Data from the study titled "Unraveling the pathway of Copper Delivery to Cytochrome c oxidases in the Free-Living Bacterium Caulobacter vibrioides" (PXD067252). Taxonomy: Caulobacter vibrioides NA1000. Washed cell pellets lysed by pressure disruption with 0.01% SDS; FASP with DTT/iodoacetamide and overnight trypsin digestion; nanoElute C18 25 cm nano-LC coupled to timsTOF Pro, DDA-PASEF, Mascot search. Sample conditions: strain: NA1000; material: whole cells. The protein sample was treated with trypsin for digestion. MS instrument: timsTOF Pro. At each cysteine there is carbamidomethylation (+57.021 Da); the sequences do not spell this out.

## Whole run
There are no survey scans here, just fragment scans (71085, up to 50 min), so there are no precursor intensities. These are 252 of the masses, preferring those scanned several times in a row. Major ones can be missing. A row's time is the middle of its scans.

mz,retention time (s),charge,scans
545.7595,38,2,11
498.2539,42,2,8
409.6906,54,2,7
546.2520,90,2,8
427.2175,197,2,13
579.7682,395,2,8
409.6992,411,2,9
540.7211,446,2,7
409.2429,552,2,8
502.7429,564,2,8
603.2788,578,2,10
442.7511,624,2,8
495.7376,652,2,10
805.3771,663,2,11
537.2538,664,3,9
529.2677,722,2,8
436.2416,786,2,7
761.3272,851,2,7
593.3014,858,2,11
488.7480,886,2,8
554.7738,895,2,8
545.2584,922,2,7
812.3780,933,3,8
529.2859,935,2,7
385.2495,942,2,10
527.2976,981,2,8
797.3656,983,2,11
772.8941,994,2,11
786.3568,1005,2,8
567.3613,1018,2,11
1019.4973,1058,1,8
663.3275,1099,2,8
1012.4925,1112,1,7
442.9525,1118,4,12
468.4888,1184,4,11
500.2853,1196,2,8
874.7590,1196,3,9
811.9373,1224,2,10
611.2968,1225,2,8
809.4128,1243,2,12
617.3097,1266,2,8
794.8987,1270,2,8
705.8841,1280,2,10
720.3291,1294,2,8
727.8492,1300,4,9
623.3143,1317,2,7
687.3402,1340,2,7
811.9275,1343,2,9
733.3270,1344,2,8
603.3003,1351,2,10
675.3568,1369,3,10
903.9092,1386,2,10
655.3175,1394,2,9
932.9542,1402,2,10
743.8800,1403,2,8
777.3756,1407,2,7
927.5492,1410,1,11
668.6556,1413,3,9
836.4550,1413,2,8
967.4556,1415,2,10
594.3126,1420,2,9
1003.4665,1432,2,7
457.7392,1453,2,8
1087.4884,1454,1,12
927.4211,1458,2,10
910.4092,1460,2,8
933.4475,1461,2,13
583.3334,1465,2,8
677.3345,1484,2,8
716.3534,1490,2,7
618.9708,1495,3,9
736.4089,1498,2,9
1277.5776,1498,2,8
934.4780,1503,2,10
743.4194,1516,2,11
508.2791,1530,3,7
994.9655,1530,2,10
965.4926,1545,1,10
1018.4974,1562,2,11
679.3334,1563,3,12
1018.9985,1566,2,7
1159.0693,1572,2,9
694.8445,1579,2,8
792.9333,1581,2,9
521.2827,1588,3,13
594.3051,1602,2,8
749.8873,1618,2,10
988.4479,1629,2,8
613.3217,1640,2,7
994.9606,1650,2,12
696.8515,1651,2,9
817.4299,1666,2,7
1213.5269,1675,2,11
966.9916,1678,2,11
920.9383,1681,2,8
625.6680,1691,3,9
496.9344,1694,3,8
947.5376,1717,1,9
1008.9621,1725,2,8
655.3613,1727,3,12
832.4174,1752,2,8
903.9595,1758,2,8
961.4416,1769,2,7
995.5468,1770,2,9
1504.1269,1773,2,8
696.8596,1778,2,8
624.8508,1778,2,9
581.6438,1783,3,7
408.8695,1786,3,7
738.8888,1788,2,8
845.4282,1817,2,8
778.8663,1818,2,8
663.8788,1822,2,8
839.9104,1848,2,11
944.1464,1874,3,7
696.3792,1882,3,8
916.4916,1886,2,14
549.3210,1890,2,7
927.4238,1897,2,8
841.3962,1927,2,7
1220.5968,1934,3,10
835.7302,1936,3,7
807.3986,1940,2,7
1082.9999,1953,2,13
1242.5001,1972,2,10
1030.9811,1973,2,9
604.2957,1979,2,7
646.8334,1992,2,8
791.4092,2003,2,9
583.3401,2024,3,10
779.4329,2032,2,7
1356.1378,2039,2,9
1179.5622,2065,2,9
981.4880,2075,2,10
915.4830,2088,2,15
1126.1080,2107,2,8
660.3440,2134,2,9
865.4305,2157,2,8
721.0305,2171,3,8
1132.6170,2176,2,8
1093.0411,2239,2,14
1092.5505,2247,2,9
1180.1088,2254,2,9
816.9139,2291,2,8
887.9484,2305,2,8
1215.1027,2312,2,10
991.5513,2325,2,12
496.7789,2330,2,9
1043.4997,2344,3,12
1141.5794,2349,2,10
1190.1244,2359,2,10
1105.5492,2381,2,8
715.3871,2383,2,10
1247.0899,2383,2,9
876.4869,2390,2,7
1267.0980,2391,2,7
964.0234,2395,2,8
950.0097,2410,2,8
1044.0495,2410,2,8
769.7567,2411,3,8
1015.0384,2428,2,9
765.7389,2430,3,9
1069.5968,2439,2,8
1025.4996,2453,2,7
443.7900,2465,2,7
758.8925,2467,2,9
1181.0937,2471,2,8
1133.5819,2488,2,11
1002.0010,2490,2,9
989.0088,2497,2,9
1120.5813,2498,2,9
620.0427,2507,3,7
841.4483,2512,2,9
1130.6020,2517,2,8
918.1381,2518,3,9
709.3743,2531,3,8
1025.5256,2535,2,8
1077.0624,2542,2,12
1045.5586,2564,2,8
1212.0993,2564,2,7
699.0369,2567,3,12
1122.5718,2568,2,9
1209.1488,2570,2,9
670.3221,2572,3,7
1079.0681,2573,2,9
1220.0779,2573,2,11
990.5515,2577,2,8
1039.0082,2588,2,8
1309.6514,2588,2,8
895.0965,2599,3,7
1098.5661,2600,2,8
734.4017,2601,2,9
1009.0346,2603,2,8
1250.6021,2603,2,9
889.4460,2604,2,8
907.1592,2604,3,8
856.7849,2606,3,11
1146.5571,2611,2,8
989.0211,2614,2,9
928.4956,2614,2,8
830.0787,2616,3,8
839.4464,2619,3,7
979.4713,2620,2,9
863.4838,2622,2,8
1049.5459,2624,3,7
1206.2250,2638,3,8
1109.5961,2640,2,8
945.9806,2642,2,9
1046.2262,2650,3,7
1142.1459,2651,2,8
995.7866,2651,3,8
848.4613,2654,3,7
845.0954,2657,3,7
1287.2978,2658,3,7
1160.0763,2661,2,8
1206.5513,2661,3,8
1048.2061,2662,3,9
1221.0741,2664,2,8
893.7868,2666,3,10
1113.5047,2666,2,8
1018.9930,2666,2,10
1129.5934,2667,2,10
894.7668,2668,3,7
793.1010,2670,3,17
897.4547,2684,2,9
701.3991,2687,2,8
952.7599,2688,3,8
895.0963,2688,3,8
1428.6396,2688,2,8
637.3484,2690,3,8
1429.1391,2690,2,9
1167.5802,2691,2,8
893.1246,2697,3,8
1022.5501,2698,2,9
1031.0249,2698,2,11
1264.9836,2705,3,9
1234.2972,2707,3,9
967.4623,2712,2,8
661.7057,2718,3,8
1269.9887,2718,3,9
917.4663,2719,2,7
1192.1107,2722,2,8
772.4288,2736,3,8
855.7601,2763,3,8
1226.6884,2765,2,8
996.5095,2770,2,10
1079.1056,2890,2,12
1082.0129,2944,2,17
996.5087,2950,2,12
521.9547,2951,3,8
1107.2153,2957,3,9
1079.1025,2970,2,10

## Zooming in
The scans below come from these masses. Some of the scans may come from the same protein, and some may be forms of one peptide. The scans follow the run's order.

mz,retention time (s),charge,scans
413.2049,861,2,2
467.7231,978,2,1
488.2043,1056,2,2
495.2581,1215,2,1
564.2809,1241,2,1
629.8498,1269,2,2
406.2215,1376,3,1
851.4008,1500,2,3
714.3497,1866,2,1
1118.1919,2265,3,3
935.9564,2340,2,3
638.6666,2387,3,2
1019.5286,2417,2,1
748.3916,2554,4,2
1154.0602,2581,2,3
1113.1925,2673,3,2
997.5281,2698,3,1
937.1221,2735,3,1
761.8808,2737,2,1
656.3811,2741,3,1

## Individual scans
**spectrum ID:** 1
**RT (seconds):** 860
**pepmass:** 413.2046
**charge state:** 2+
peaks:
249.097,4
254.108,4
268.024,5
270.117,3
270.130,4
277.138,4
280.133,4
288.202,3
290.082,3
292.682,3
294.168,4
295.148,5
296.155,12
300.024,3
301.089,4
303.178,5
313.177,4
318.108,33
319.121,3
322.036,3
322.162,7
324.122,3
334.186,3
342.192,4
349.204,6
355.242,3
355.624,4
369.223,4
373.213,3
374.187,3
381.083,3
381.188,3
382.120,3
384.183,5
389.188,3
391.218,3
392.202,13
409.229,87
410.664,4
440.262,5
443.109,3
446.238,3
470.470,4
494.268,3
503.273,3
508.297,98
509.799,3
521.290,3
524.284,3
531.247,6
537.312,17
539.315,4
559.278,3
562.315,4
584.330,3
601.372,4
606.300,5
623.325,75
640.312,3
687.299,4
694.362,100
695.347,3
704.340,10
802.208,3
Putative IDs:
#1 MADVPHR: 0.98
Ion assignments: 294.168 [y2-18], 295.148 [y2-17], 318.108 [b3], 334.186 [int. VPH], 391.218 [y3-18], 392.202 [y3-17], 409.229 [y3], 508.297 [y4], 606.300 [y5-17], 623.325 [y5], 694.362 [y6]

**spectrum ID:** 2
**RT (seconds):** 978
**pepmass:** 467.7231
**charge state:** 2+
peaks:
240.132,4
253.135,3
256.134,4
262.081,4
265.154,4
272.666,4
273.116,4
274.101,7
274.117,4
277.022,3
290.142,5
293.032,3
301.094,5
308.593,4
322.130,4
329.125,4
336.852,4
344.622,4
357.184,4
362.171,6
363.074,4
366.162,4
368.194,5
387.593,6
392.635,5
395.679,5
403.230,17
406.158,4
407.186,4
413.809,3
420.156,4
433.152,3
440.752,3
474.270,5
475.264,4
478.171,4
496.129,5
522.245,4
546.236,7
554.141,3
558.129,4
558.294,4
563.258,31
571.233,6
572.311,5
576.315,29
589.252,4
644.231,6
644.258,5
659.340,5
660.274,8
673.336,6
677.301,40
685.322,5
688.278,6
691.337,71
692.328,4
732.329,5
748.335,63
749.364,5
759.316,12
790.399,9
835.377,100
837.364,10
Putative IDs:
#1 VSANCIDR: 0.99
Ion assignments: 240.132 [b3-18], 273.116 [y2-17], 290.142 [y2], 366.162 [y6-17^2], 403.230 [y3], 433.152 [int. SANC], 546.236 [y4-17], 563.258 [y4], 660.274 [y5-17], 677.301 [y5], 748.335 [y6], 835.377 [y7]

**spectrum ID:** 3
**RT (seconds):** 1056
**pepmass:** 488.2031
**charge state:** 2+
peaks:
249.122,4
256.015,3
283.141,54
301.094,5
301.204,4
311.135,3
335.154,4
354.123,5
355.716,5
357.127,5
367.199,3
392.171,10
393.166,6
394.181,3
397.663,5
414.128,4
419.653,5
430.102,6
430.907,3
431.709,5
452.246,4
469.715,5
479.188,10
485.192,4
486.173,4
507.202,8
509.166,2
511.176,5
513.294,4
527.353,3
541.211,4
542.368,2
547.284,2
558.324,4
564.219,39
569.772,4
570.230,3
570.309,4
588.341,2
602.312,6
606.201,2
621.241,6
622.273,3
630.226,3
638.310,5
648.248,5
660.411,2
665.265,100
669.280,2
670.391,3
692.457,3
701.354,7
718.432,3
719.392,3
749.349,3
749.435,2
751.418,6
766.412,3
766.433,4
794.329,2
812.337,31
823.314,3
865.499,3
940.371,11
Putative IDs:
#1 YFTGDGCR: 0.99
Ion assignments: 249.122 [int. FT], 283.141 [a2], 311.135 [b2], 335.154 [y2], 392.171 [y3], 394.181 [b3-18], 397.663 [y7-18^2], 507.202 [y4], 564.219 [y5], 648.248 [y6-17], 665.265 [y6], 794.329 [y7-18], 812.337 [y7]

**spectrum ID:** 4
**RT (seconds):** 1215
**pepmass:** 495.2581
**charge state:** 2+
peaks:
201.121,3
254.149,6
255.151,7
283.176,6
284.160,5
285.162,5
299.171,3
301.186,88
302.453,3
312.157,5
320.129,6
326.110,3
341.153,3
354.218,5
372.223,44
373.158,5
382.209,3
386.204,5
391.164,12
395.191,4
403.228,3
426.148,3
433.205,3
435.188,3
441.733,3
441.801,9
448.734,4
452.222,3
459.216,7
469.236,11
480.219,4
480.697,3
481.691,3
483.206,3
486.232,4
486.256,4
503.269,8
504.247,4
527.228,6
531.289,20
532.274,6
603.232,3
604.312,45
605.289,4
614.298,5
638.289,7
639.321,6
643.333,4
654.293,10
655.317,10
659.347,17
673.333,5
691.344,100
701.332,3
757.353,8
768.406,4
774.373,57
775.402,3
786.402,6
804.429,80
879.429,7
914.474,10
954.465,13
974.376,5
Putative IDs:
#1 GQLSTMAPGK: 0.99
Ion assignments: 201.121 [int. LS], 283.176 [y3-18], 284.160 [y3-17], 299.171 [b3], 301.186 [y3], 320.129 [int. STM], 372.223 [y4], 386.204 [b4], 391.164 [int. STMA], 469.236 [b5-18], 486.232 [y5-17], 486.256 [precursor-18^2], 503.269 [y5], 604.312 [y6], 673.333 [y7-18], 691.344 [y7], 804.429 [y8], 914.474 [y9-18]
Likely co-fragmented peptide: TIDQGALDR, charge 2, m/z 494.76; its peaks: 403.228 [y3], 531.289 [y5], 659.347 [y6], 774.373 [y7]

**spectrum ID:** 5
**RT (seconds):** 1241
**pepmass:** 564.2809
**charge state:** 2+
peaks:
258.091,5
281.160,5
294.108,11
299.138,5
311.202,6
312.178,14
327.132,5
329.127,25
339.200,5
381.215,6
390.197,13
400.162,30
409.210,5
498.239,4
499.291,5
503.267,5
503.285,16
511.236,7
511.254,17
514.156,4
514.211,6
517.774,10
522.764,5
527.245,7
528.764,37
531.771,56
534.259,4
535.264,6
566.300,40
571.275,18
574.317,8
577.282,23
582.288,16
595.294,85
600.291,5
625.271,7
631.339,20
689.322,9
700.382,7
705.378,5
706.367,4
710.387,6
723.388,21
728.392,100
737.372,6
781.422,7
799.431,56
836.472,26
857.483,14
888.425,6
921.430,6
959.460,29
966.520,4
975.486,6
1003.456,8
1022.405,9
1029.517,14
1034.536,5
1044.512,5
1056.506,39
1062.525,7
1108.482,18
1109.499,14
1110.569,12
Putative IDs:
#1 APCAPGAIGDAK: 0.99
Ion assignments: 329.127 [b3], 339.200 [int. PGAI], 390.197 [y4], 400.162 [b4], 503.285 [y5], 528.764 [y11^2], 574.317 [y6], 625.271 [b7], 631.339 [y7], 710.387 [y8-18], 728.392 [y8], 781.422 [y9-18], 799.431 [y9], 959.460 [y10], 1056.506 [y11]

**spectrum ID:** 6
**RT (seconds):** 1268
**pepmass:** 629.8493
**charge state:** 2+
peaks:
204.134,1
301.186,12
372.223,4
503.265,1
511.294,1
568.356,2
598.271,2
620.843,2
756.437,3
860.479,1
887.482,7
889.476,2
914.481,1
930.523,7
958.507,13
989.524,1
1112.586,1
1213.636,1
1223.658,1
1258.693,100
Against scan 4, this peptide measures about 269.18 Da heavier. Shared peaks include scan 4's y3, y4 and y5. Shifted by that mass: that scan's b3 to 568.356 (b5 here).
Putative IDs:
#1 LRGQLSTMAPGK: 0.99
Ion assignments: 204.134 [y2], 301.186 [y3], 372.223 [y4], 503.265 [y5], 568.356 [b5], 620.843 [precursor-18^2], 756.437 [b7], 887.482 [b8], 914.481 [y9-18], 930.523 [a9], 958.507 [b9], 1112.586 [b11], 1258.693 [precursor]

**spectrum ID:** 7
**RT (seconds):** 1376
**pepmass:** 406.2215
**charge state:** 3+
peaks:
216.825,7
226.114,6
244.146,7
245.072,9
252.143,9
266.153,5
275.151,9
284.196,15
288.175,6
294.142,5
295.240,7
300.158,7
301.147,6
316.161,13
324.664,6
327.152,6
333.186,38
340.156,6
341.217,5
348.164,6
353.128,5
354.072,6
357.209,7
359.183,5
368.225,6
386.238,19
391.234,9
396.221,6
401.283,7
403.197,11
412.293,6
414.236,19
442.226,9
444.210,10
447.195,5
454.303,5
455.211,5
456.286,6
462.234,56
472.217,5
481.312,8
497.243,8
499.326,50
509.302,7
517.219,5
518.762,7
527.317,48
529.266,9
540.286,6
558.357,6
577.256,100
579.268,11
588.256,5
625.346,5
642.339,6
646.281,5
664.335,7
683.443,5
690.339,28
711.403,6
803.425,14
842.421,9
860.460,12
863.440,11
Putative IDs:
#1 LDKGLIDESAR: 0.99
Ion assignments: 284.196 [int. GLI], 316.161 [y3-17], 333.186 [y3], 357.209 [b3], 386.238 [a4], 396.221 [b4-18], 412.293 [int. KGLI], 414.236 [b4], 462.234 [y4], 499.326 [a5], 509.302 [b5-18], 527.317 [b5], 577.256 [y5], 690.339 [y6], 803.425 [y7], 842.421 [y8-18], 860.460 [y8]

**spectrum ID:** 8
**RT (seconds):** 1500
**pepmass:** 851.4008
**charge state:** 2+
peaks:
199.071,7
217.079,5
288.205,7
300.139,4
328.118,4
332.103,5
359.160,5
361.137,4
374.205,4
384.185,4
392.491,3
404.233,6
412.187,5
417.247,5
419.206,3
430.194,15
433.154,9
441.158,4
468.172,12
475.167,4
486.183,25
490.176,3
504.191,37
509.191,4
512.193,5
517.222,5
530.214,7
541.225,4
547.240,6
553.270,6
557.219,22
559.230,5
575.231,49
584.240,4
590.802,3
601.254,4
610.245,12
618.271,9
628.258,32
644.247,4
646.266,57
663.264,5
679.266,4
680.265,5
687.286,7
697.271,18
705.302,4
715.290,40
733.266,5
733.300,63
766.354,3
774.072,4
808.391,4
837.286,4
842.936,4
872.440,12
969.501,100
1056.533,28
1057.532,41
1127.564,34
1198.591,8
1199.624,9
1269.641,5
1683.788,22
Putative IDs:
#1 SEDTAAASPPASAEELR: 0.99
Ion assignments: 199.071 [b2-18], 217.079 [b2], 288.205 [y2], 332.103 [b3], 417.247 [y3], 433.154 [b4], 486.183 [b5-18], 504.191 [b5], 557.219 [b6-18], 575.231 [b6], 590.802 [y12-18^2], 618.271 [a7], 628.258 [b7-18], 646.266 [b7], 705.302 [a8], 715.290 [b8-18], 733.300 [b8], 872.440 [y8], 969.501 [y9], 1056.533 [y10], 1127.564 [y11], 1198.591 [y12], 1269.641 [y13]

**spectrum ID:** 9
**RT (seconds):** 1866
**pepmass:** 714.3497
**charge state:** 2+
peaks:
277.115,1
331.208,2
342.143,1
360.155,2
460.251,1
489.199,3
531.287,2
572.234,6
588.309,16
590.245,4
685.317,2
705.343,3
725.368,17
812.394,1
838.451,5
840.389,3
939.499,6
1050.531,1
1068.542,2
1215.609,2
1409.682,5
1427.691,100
Putative IDs:
#1 (-17.03)-QTFETLHGAEGVR: 0.99
Ion assignments: 277.115 [int. FE], 331.208 [y3], 342.143 [b3-18], 360.155 [b3], 460.251 [y4], 489.199 [b4], 531.287 [y5], 572.234 [b5-18], 588.309 [y6], 590.245 [b5], 685.317 [b6-18], 705.343 [precursor-18^2], 725.368 [y7], 812.394 [a7], 838.451 [y8], 840.389 [b7], 939.499 [y9], 1050.531 [y10-18], 1068.542 [y10], 1215.609 [y11], 1427.691 [precursor]

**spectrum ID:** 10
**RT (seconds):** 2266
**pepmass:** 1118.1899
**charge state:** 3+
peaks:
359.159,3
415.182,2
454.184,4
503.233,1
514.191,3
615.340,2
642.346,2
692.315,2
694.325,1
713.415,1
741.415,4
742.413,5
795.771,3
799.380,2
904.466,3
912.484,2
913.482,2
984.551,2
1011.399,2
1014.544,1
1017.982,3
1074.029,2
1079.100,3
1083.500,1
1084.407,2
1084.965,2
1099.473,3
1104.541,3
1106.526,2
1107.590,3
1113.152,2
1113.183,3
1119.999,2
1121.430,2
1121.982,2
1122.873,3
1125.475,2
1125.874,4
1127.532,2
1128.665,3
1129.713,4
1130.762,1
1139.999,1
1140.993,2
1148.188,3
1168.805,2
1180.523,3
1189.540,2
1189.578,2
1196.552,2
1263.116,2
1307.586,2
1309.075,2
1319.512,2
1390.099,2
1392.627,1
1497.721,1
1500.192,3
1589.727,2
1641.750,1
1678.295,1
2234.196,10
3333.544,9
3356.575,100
Putative IDs:
#1 KDDVALVFEGDEPGTSSTLTYGQLHEEVCR: 0.90
Ion assignments: 359.159 [b3], 415.182 [y6^2], 642.346 [b6], 692.315 [y5], 713.415 [a7], 741.415 [b7], 1017.982 [y18^2], 1104.541 [b21-18^2], 1127.532 [y9], 1139.999 [y20^2], 1189.578 [b11], 1497.721 [y27^2], 1589.727 [b29^2]

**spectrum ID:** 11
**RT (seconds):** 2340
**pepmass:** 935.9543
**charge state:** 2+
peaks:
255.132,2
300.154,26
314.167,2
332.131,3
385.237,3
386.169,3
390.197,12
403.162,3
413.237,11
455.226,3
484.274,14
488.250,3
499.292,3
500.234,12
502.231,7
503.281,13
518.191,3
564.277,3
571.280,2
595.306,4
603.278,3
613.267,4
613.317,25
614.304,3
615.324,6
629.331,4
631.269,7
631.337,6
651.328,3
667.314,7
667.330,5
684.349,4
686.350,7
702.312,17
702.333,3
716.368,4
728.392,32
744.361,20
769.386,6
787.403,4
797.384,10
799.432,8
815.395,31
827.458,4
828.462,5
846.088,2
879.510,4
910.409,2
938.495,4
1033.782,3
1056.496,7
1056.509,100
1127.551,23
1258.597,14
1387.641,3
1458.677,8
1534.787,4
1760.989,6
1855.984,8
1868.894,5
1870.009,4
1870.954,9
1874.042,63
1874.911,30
Compared with scan 5, the neutral mass is about 743.35 Da heavier. Recurring here: that scan's y4, y5, y7, y8, y9 and y11.
Putative IDs:
#1 DALIAEMAPCAPGAIGDAK: 0.99
Ion assignments: 300.154 [b3], 314.167 [int. IAE], 390.197 [y4], 403.162 [int. AEMA], 413.237 [b4], 484.274 [b5], 503.281 [y5], 564.277 [y12^2], 595.306 [b6-18], 613.317 [b6], 614.304 [y7-17], 631.337 [y7], 728.392 [y8], 744.361 [b7], 787.403 [a8], 797.384 [b8-18], 799.432 [y9], 815.395 [b8], 1056.509 [y11], 1127.551 [y12], 1258.597 [y13], 1387.641 [y14], 1458.677 [y15]

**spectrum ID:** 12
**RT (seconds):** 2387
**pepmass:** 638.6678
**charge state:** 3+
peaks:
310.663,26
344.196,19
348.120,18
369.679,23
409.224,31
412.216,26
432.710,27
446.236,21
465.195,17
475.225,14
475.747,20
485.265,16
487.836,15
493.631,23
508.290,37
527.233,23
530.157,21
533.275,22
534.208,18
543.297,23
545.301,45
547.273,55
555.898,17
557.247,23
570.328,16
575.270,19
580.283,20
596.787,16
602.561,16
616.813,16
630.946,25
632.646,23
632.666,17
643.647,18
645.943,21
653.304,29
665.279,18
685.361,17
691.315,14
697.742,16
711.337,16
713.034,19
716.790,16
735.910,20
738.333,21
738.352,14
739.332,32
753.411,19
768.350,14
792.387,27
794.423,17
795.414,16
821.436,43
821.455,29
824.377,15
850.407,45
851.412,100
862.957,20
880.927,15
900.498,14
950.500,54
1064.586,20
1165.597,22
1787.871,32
Putative IDs:
#1 MRHSPELIEALEVAYR: 0.90
Ion assignments: 409.224 [y3], 475.747 [y8^2], 508.290 [y4], 547.273 [b9^2], 632.666 [precursor-18^3], 738.333 [b6], 821.455 [y7], 851.412 [b7], 950.500 [y8]

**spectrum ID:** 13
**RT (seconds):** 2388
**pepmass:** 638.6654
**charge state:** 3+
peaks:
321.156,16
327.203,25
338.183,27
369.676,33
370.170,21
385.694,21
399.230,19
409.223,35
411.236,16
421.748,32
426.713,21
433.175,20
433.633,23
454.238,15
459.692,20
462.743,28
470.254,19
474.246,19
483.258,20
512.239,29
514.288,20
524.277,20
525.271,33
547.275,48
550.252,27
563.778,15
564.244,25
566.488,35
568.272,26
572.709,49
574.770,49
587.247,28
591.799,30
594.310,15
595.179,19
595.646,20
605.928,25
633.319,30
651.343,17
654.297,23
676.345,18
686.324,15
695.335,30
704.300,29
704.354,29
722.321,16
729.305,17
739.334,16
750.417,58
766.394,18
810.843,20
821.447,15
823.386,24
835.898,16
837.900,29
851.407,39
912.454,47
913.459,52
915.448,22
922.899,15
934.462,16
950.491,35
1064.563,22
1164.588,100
The same precursor as scan 12 and at about the same time. Shared peaks include scan 12's b7, b9^2, y3, y7 and y8.
Putative IDs:
#1 MRHSPELIEALEVAYR: 0.99
Ion assignments: 321.156 [y2-17], 338.183 [y2], 369.676 [b6^2], 409.223 [y3], 411.236 [y7^2], 474.246 [b8-17^2], 512.239 [b4], 547.275 [b9^2], 695.335 [b12-17^2], 750.417 [y6], 821.447 [y7], 851.407 [b7], 950.491 [y8], 1164.588 [b10]

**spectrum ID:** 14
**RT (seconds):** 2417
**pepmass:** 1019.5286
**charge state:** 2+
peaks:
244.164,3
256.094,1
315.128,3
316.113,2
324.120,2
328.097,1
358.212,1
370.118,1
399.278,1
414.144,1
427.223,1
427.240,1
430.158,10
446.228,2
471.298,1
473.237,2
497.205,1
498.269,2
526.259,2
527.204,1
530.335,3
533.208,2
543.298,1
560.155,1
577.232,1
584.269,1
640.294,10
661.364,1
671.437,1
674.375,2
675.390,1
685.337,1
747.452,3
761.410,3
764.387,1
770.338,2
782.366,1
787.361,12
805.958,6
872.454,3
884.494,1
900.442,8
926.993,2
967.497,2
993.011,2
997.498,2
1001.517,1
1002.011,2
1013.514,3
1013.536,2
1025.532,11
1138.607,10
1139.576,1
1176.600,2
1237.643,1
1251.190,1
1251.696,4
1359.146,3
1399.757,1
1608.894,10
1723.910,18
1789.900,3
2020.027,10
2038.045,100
Putative IDs:
#1 NAEDPLFILYTSGSTGKPK: 0.99
Ion assignments: 244.164 [y2], 315.128 [b3], 316.113 [int. AED], 358.212 [int. PLF], 430.158 [b4], 471.298 [int. PLFI], 473.237 [int. DPLF], 527.204 [b5], 530.335 [y5], 640.294 [b6], 674.375 [y7], 761.410 [y8], 770.338 [b7-17], 787.361 [b7], 872.454 [a8], 900.442 [b8], 926.993 [y17^2], 1013.536 [b9], 1025.532 [y10], 1138.607 [y11], 1176.600 [b10], 1251.696 [y12], 1608.894 [y15], 1723.910 [y16], 2038.045 [precursor]

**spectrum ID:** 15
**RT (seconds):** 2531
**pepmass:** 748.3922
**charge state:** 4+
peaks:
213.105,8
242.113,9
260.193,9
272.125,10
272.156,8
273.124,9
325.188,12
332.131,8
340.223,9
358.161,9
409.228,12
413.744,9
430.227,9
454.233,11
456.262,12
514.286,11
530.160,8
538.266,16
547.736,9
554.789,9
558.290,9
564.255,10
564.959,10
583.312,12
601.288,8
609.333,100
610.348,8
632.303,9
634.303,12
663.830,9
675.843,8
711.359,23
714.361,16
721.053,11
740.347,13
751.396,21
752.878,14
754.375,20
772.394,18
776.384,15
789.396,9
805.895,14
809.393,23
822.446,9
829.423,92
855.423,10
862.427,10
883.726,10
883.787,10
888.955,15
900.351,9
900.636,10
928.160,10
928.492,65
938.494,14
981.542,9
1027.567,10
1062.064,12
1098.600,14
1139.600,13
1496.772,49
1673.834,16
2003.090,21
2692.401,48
Putative IDs:
#1 LGTAEIESALVAHETVAEAAVVGYPHDIK: 0.90
Ion assignments: 260.193 [y2], 272.125 [int. AEA], 272.156 [b3], 325.188 [b4-18], 454.233 [b5-18], 514.286 [y9^2], 609.333 [y5], 711.359 [b14^2], 714.361 [b7], 752.878 [b15-18^2], 754.375 [y6-18], 772.394 [y6], 829.423 [y7], 928.492 [y8], 1027.567 [y9], 1098.600 [y10]

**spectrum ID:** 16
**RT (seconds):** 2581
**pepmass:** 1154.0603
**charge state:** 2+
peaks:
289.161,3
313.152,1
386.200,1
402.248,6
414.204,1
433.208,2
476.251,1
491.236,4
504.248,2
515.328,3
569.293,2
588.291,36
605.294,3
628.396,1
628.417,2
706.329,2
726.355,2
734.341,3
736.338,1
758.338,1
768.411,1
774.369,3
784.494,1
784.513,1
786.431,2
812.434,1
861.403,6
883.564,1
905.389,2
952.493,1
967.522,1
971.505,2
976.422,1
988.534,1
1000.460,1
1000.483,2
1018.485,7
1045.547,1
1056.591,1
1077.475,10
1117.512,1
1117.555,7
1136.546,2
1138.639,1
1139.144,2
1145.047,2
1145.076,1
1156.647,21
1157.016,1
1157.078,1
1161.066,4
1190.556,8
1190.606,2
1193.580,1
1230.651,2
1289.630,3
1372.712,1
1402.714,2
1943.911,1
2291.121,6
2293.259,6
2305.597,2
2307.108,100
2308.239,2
Putative IDs:
#1 FLDGATEGNLVITDSWPGQMR: 0.99
Ion assignments: 433.208 [b4], 476.251 [a5], 491.236 [y4], 504.248 [b5], 588.291 [y5], 605.294 [b6], 734.341 [b7], 774.369 [y6], 861.403 [y7], 905.389 [b9], 976.422 [y8], 1000.483 [b10-18], 1018.485 [b10], 1077.475 [y9], 1117.555 [b11], 1145.047 [precursor-18^2], 1190.556 [y10], 1230.651 [b12], 1289.630 [y11], 1402.714 [y12], 2307.108 [precursor]

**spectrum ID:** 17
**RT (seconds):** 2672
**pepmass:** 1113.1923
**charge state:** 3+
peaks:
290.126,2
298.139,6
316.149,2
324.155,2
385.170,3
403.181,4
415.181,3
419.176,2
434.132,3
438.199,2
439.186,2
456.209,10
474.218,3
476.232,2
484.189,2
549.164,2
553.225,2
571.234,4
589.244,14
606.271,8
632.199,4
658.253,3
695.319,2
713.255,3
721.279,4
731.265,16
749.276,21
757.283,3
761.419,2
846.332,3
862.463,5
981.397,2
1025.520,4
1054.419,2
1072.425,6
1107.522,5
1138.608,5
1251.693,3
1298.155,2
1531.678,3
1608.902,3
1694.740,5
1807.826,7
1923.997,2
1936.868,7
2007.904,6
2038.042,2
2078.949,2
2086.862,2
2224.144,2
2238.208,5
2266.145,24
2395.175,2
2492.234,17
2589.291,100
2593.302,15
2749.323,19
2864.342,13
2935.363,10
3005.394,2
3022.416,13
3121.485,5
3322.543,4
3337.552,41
Compared with scan 14, this peptide measures about 1299.51 Da heavier. The peaks in common include scan 14's y8, y10, y11, y12 and y15. Shifted by that mass: scan 14's b7 to 2086.862 (b19 here).
Putative IDs:
#1 DTVSADCPPEPMNAEDPLFILYTSGSTGKPK: 0.99
Ion assignments: 298.139 [b3-18], 316.149 [b3], 324.155 [int. PPE], 385.170 [b4-18], 403.181 [b4], 434.132 [int. SADC], 456.209 [b5-18], 474.218 [b5], 484.189 [int. CPPE], 571.234 [b6-18], 589.244 [b6], 658.253 [int. PMNAED], 721.279 [a7], 731.265 [b7-18], 749.276 [b7], 761.419 [y8], 846.332 [b8], 862.463 [y9], 1025.520 [y10], 1054.419 [b10-18], 1072.425 [b10], 1107.522 [precursor-17^3], 1138.608 [y11], 1251.693 [y12], 1608.902 [y15], 1923.997 [y18], 2038.042 [y19], 2086.862 [b19], 2266.145 [y21], 2395.175 [y22], 2492.234 [y23], 2589.291 [y24], 2749.323 [y25], 2864.342 [y26], 2935.363 [y27], 3005.394 [y28-17], 3022.416 [y28], 3121.485 [y29], 3337.552 [precursor]
Likely co-fragmented peptide: TSPEPDPSELYTDVYLEAAE, charge 2, m/z 1113.50; its peaks: 415.181 [b4], 419.176 [y4], 695.319 [y6], 1531.678 [b14], 1694.740 [b15], 1807.826 [b16], 1936.868 [b17], 2007.904 [b18], 2078.949 [b19]

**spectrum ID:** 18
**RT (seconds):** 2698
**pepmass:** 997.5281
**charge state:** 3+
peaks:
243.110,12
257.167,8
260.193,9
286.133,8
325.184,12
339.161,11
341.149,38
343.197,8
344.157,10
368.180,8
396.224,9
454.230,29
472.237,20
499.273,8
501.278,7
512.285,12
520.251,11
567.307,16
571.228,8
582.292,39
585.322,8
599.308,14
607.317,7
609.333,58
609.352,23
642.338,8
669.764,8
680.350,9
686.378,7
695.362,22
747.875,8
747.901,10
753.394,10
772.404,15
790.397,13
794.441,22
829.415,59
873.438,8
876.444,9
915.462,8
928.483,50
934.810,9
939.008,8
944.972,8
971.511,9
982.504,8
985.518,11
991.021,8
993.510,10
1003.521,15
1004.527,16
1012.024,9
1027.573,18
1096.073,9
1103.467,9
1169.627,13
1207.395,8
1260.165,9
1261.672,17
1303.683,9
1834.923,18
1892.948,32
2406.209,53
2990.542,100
The same neutral mass as scan 15, at another charge, but 3 min later. The peaks in common include scan 15's y2, y5, y6, y7, y8 and y9.
Putative IDs:
#1 LGTAEIESALVAHETVAEAAVVGYPHDIK: 0.90
Ion assignments: 260.193 [y2], 325.184 [b4-18], 343.197 [b4], 454.230 [b5-18], 472.237 [b5], 512.285 [y4], 567.307 [b6-18], 585.322 [b6], 609.333 [y5], 772.404 [y6], 829.415 [y7], 928.483 [y8], 944.972 [y18-18^2], 982.504 [b20^2], 985.518 [b10], 1003.521 [y19^2], 1027.573 [y9], 1169.627 [y11], 1260.165 [y24^2], 1892.948 [b19], 2406.209 [y23], 2990.542 [precursor]

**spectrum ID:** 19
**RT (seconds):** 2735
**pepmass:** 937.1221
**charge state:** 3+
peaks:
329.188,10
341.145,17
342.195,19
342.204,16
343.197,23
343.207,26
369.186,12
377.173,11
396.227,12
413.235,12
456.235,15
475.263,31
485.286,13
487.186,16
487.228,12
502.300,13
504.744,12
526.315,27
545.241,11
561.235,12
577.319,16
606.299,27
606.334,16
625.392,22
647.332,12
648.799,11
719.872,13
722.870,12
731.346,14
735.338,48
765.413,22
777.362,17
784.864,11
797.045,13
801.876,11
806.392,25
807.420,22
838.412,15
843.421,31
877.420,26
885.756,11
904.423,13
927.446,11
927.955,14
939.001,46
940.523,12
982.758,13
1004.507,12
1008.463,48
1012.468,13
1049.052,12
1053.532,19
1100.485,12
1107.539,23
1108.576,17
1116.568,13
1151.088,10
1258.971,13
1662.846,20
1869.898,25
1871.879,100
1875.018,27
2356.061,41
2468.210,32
Putative IDs:
#1 DLLIAVSYHPYAEETVMAAEMATQR: 0.90
Ion assignments: 342.204 [b3], 475.263 [y4], 487.228 [int. VSYH], 526.315 [b5], 606.299 [y5], 625.392 [b6], 735.338 [y6], 806.392 [y7], 877.420 [y8], 1008.463 [y9], 1107.539 [y10]

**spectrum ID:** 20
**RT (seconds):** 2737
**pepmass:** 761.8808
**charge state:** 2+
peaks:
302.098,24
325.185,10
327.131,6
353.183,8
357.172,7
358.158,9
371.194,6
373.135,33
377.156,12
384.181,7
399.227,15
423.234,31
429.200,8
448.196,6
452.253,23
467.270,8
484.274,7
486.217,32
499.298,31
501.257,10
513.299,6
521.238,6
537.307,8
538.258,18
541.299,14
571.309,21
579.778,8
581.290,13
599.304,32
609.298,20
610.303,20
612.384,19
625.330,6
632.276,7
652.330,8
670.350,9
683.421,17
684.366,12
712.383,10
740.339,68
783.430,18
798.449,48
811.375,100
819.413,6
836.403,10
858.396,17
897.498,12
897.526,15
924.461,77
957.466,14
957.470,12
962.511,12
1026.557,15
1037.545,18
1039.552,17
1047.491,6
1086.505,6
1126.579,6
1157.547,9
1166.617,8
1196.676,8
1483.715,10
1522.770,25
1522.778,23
Putative IDs:
#1 LDEGALLAMADTFR: 0.50
#2 IDEGALLAMADTFR: 0.50
Ion assignments for the first candidate: 302.098 [int. DEG], 358.158 [b3], 371.194 [int. EGAL], 373.135 [int. DEGA], 423.234 [y3], 486.217 [b5], 521.238 [y4-17], 538.258 [y4], 571.309 [a6], 581.290 [b6-18], 599.304 [b6], 609.298 [y5], 712.383 [b7], 740.339 [y6], 783.430 [b8], 811.375 [y7], 924.461 [y8], 1037.545 [y9]

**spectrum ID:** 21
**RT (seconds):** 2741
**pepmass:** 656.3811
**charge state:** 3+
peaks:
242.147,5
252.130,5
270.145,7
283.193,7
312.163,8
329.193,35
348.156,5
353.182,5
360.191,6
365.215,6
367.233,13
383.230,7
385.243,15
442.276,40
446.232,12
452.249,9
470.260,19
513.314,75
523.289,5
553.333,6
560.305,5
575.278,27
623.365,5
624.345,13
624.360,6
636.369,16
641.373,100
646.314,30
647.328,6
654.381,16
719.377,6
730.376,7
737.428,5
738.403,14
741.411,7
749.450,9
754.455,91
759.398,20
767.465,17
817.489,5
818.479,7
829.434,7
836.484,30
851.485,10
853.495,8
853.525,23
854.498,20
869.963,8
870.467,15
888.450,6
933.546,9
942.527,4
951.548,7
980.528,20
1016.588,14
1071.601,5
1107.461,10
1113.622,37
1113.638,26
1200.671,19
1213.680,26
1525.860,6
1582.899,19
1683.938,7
Putative IDs:
#1 LGLTPATISPYVIQALGPR: 0.99
Ion assignments: 242.147 [int. IQ], 270.145 [int. TPA], 312.163 [y3-17], 329.193 [y3], 348.156 [int. SPY], 360.191 [int. PYV], 367.233 [b4-18], 383.230 [int. LTPA], 385.243 [b4], 442.276 [y4], 470.260 [int. PATIS], 513.314 [y5], 553.333 [b6], 624.345 [y6-17], 636.369 [b7-18], 641.373 [y6], 654.381 [b7], 737.428 [y7-17], 749.450 [b8-18], 754.455 [y7], 767.465 [b8], 836.484 [b9-18], 853.525 [y8], 854.498 [b9], 933.546 [b10-18], 951.548 [b10], 1016.588 [y9], 1113.638 [y10], 1200.671 [y11], 1213.680 [b12], 1525.860 [b15], 1582.899 [y15], 1683.938 [y16]

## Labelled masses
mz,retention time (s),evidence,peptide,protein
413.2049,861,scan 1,MADVPHR,"DNA polymerase III, delta' subunit (A0A0H3C919)"
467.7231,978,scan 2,VSANCIDR,acsA
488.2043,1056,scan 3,YFTGDGCR,acsA
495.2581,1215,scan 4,GQLSTMAPGK,Methyl-accepting chemotaxis protein (A0A0H3C4X3)
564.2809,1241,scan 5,APCAPGAIGDAK,Methylglutaconyl-CoA hydratase (A0A0H3CA75)
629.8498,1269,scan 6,LRGQLSTMAPGK,Methyl-accepting chemotaxis protein (A0A0H3C4X3)
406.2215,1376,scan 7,LDKGLIDESAR,Methylglutaconyl-CoA hydratase (A0A0H3CA75)
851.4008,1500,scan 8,SEDTAAASPPASAEELR,iolR
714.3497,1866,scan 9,(-17.03)-QTFETLHGAEGVR,Methylglutaconyl-CoA hydratase (A0A0H3CA75)
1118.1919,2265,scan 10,KDDVALVFEGDEPGTSSTLTYGQLHEEVCR,acsA
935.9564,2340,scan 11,DALIAEMAPCAPGAIGDAK,Methylglutaconyl-CoA hydratase (A0A0H3CA75)
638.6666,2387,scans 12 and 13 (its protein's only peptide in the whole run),MRHSPELIEALEVAYR,Uncharacterized protein (A0A0H3C362) (rests on one peptide)
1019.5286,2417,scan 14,NAEDPLFILYTSGSTGKPK,acsA
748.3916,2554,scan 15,LGTAEIESALVAHETVAEAAVVGYPHDIK,acsA
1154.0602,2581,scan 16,FLDGATEGNLVITDSWPGQMR,acsA
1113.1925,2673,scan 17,DTVSADCPPEPMNAEDPLFILYTSGSTGKPK,acsA
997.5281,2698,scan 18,LGTAEIESALVAHETVAEAAVVGYPHDIK,acsA
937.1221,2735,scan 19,DLLIAVSYHPYAEETVMAAEMATQR,iolR
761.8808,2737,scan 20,LDEGALLAMADTFR (I or L uncertain),"DNA polymerase III, delta' subunit (A0A0H3C919)"
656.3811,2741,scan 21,LGLTPATISPYVIQALGPR,Methylglutaconyl-CoA hydratase (A0A0H3CA75)

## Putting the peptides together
- Scans 1 and 20: 2 peptides of DNA polymerase III, delta' subunit (CCNA_01899, A0A0H3C919). These scans cover residues 197-203 and 244-257 of its 336 residues.
- Scans 2, 3, 10, 14, 15, 16, 17 and 18: 7 peptides of Acetyl-coenzyme A synthetase (acsA, Q9A2I0). These scans cover residues 78-85, 91-120, 241-271, 454-474, 495-502 and 526-554 of its 647 residues.
- Scans 4 and 6: 2 peptides of Methyl-accepting chemotaxis protein (CCNA_00543, A0A0H3C4X3). These scans cover residues 127-138 of its 216 residues.
- Scans 5, 7, 9, 11 and 21: 5 peptides of Methylglutaconyl-CoA hydratase (CCNA_02251, A0A0H3CA75). These scans cover residues 55-67, 156-174, 212-230 and 241-251 of its 279 residues.
- Scans 8 and 19: 2 peptides of Transcriptional regulator IolR (iolR, A0A0H3C954). These scans cover residues 2-18 and 202-226 of its 291 residues.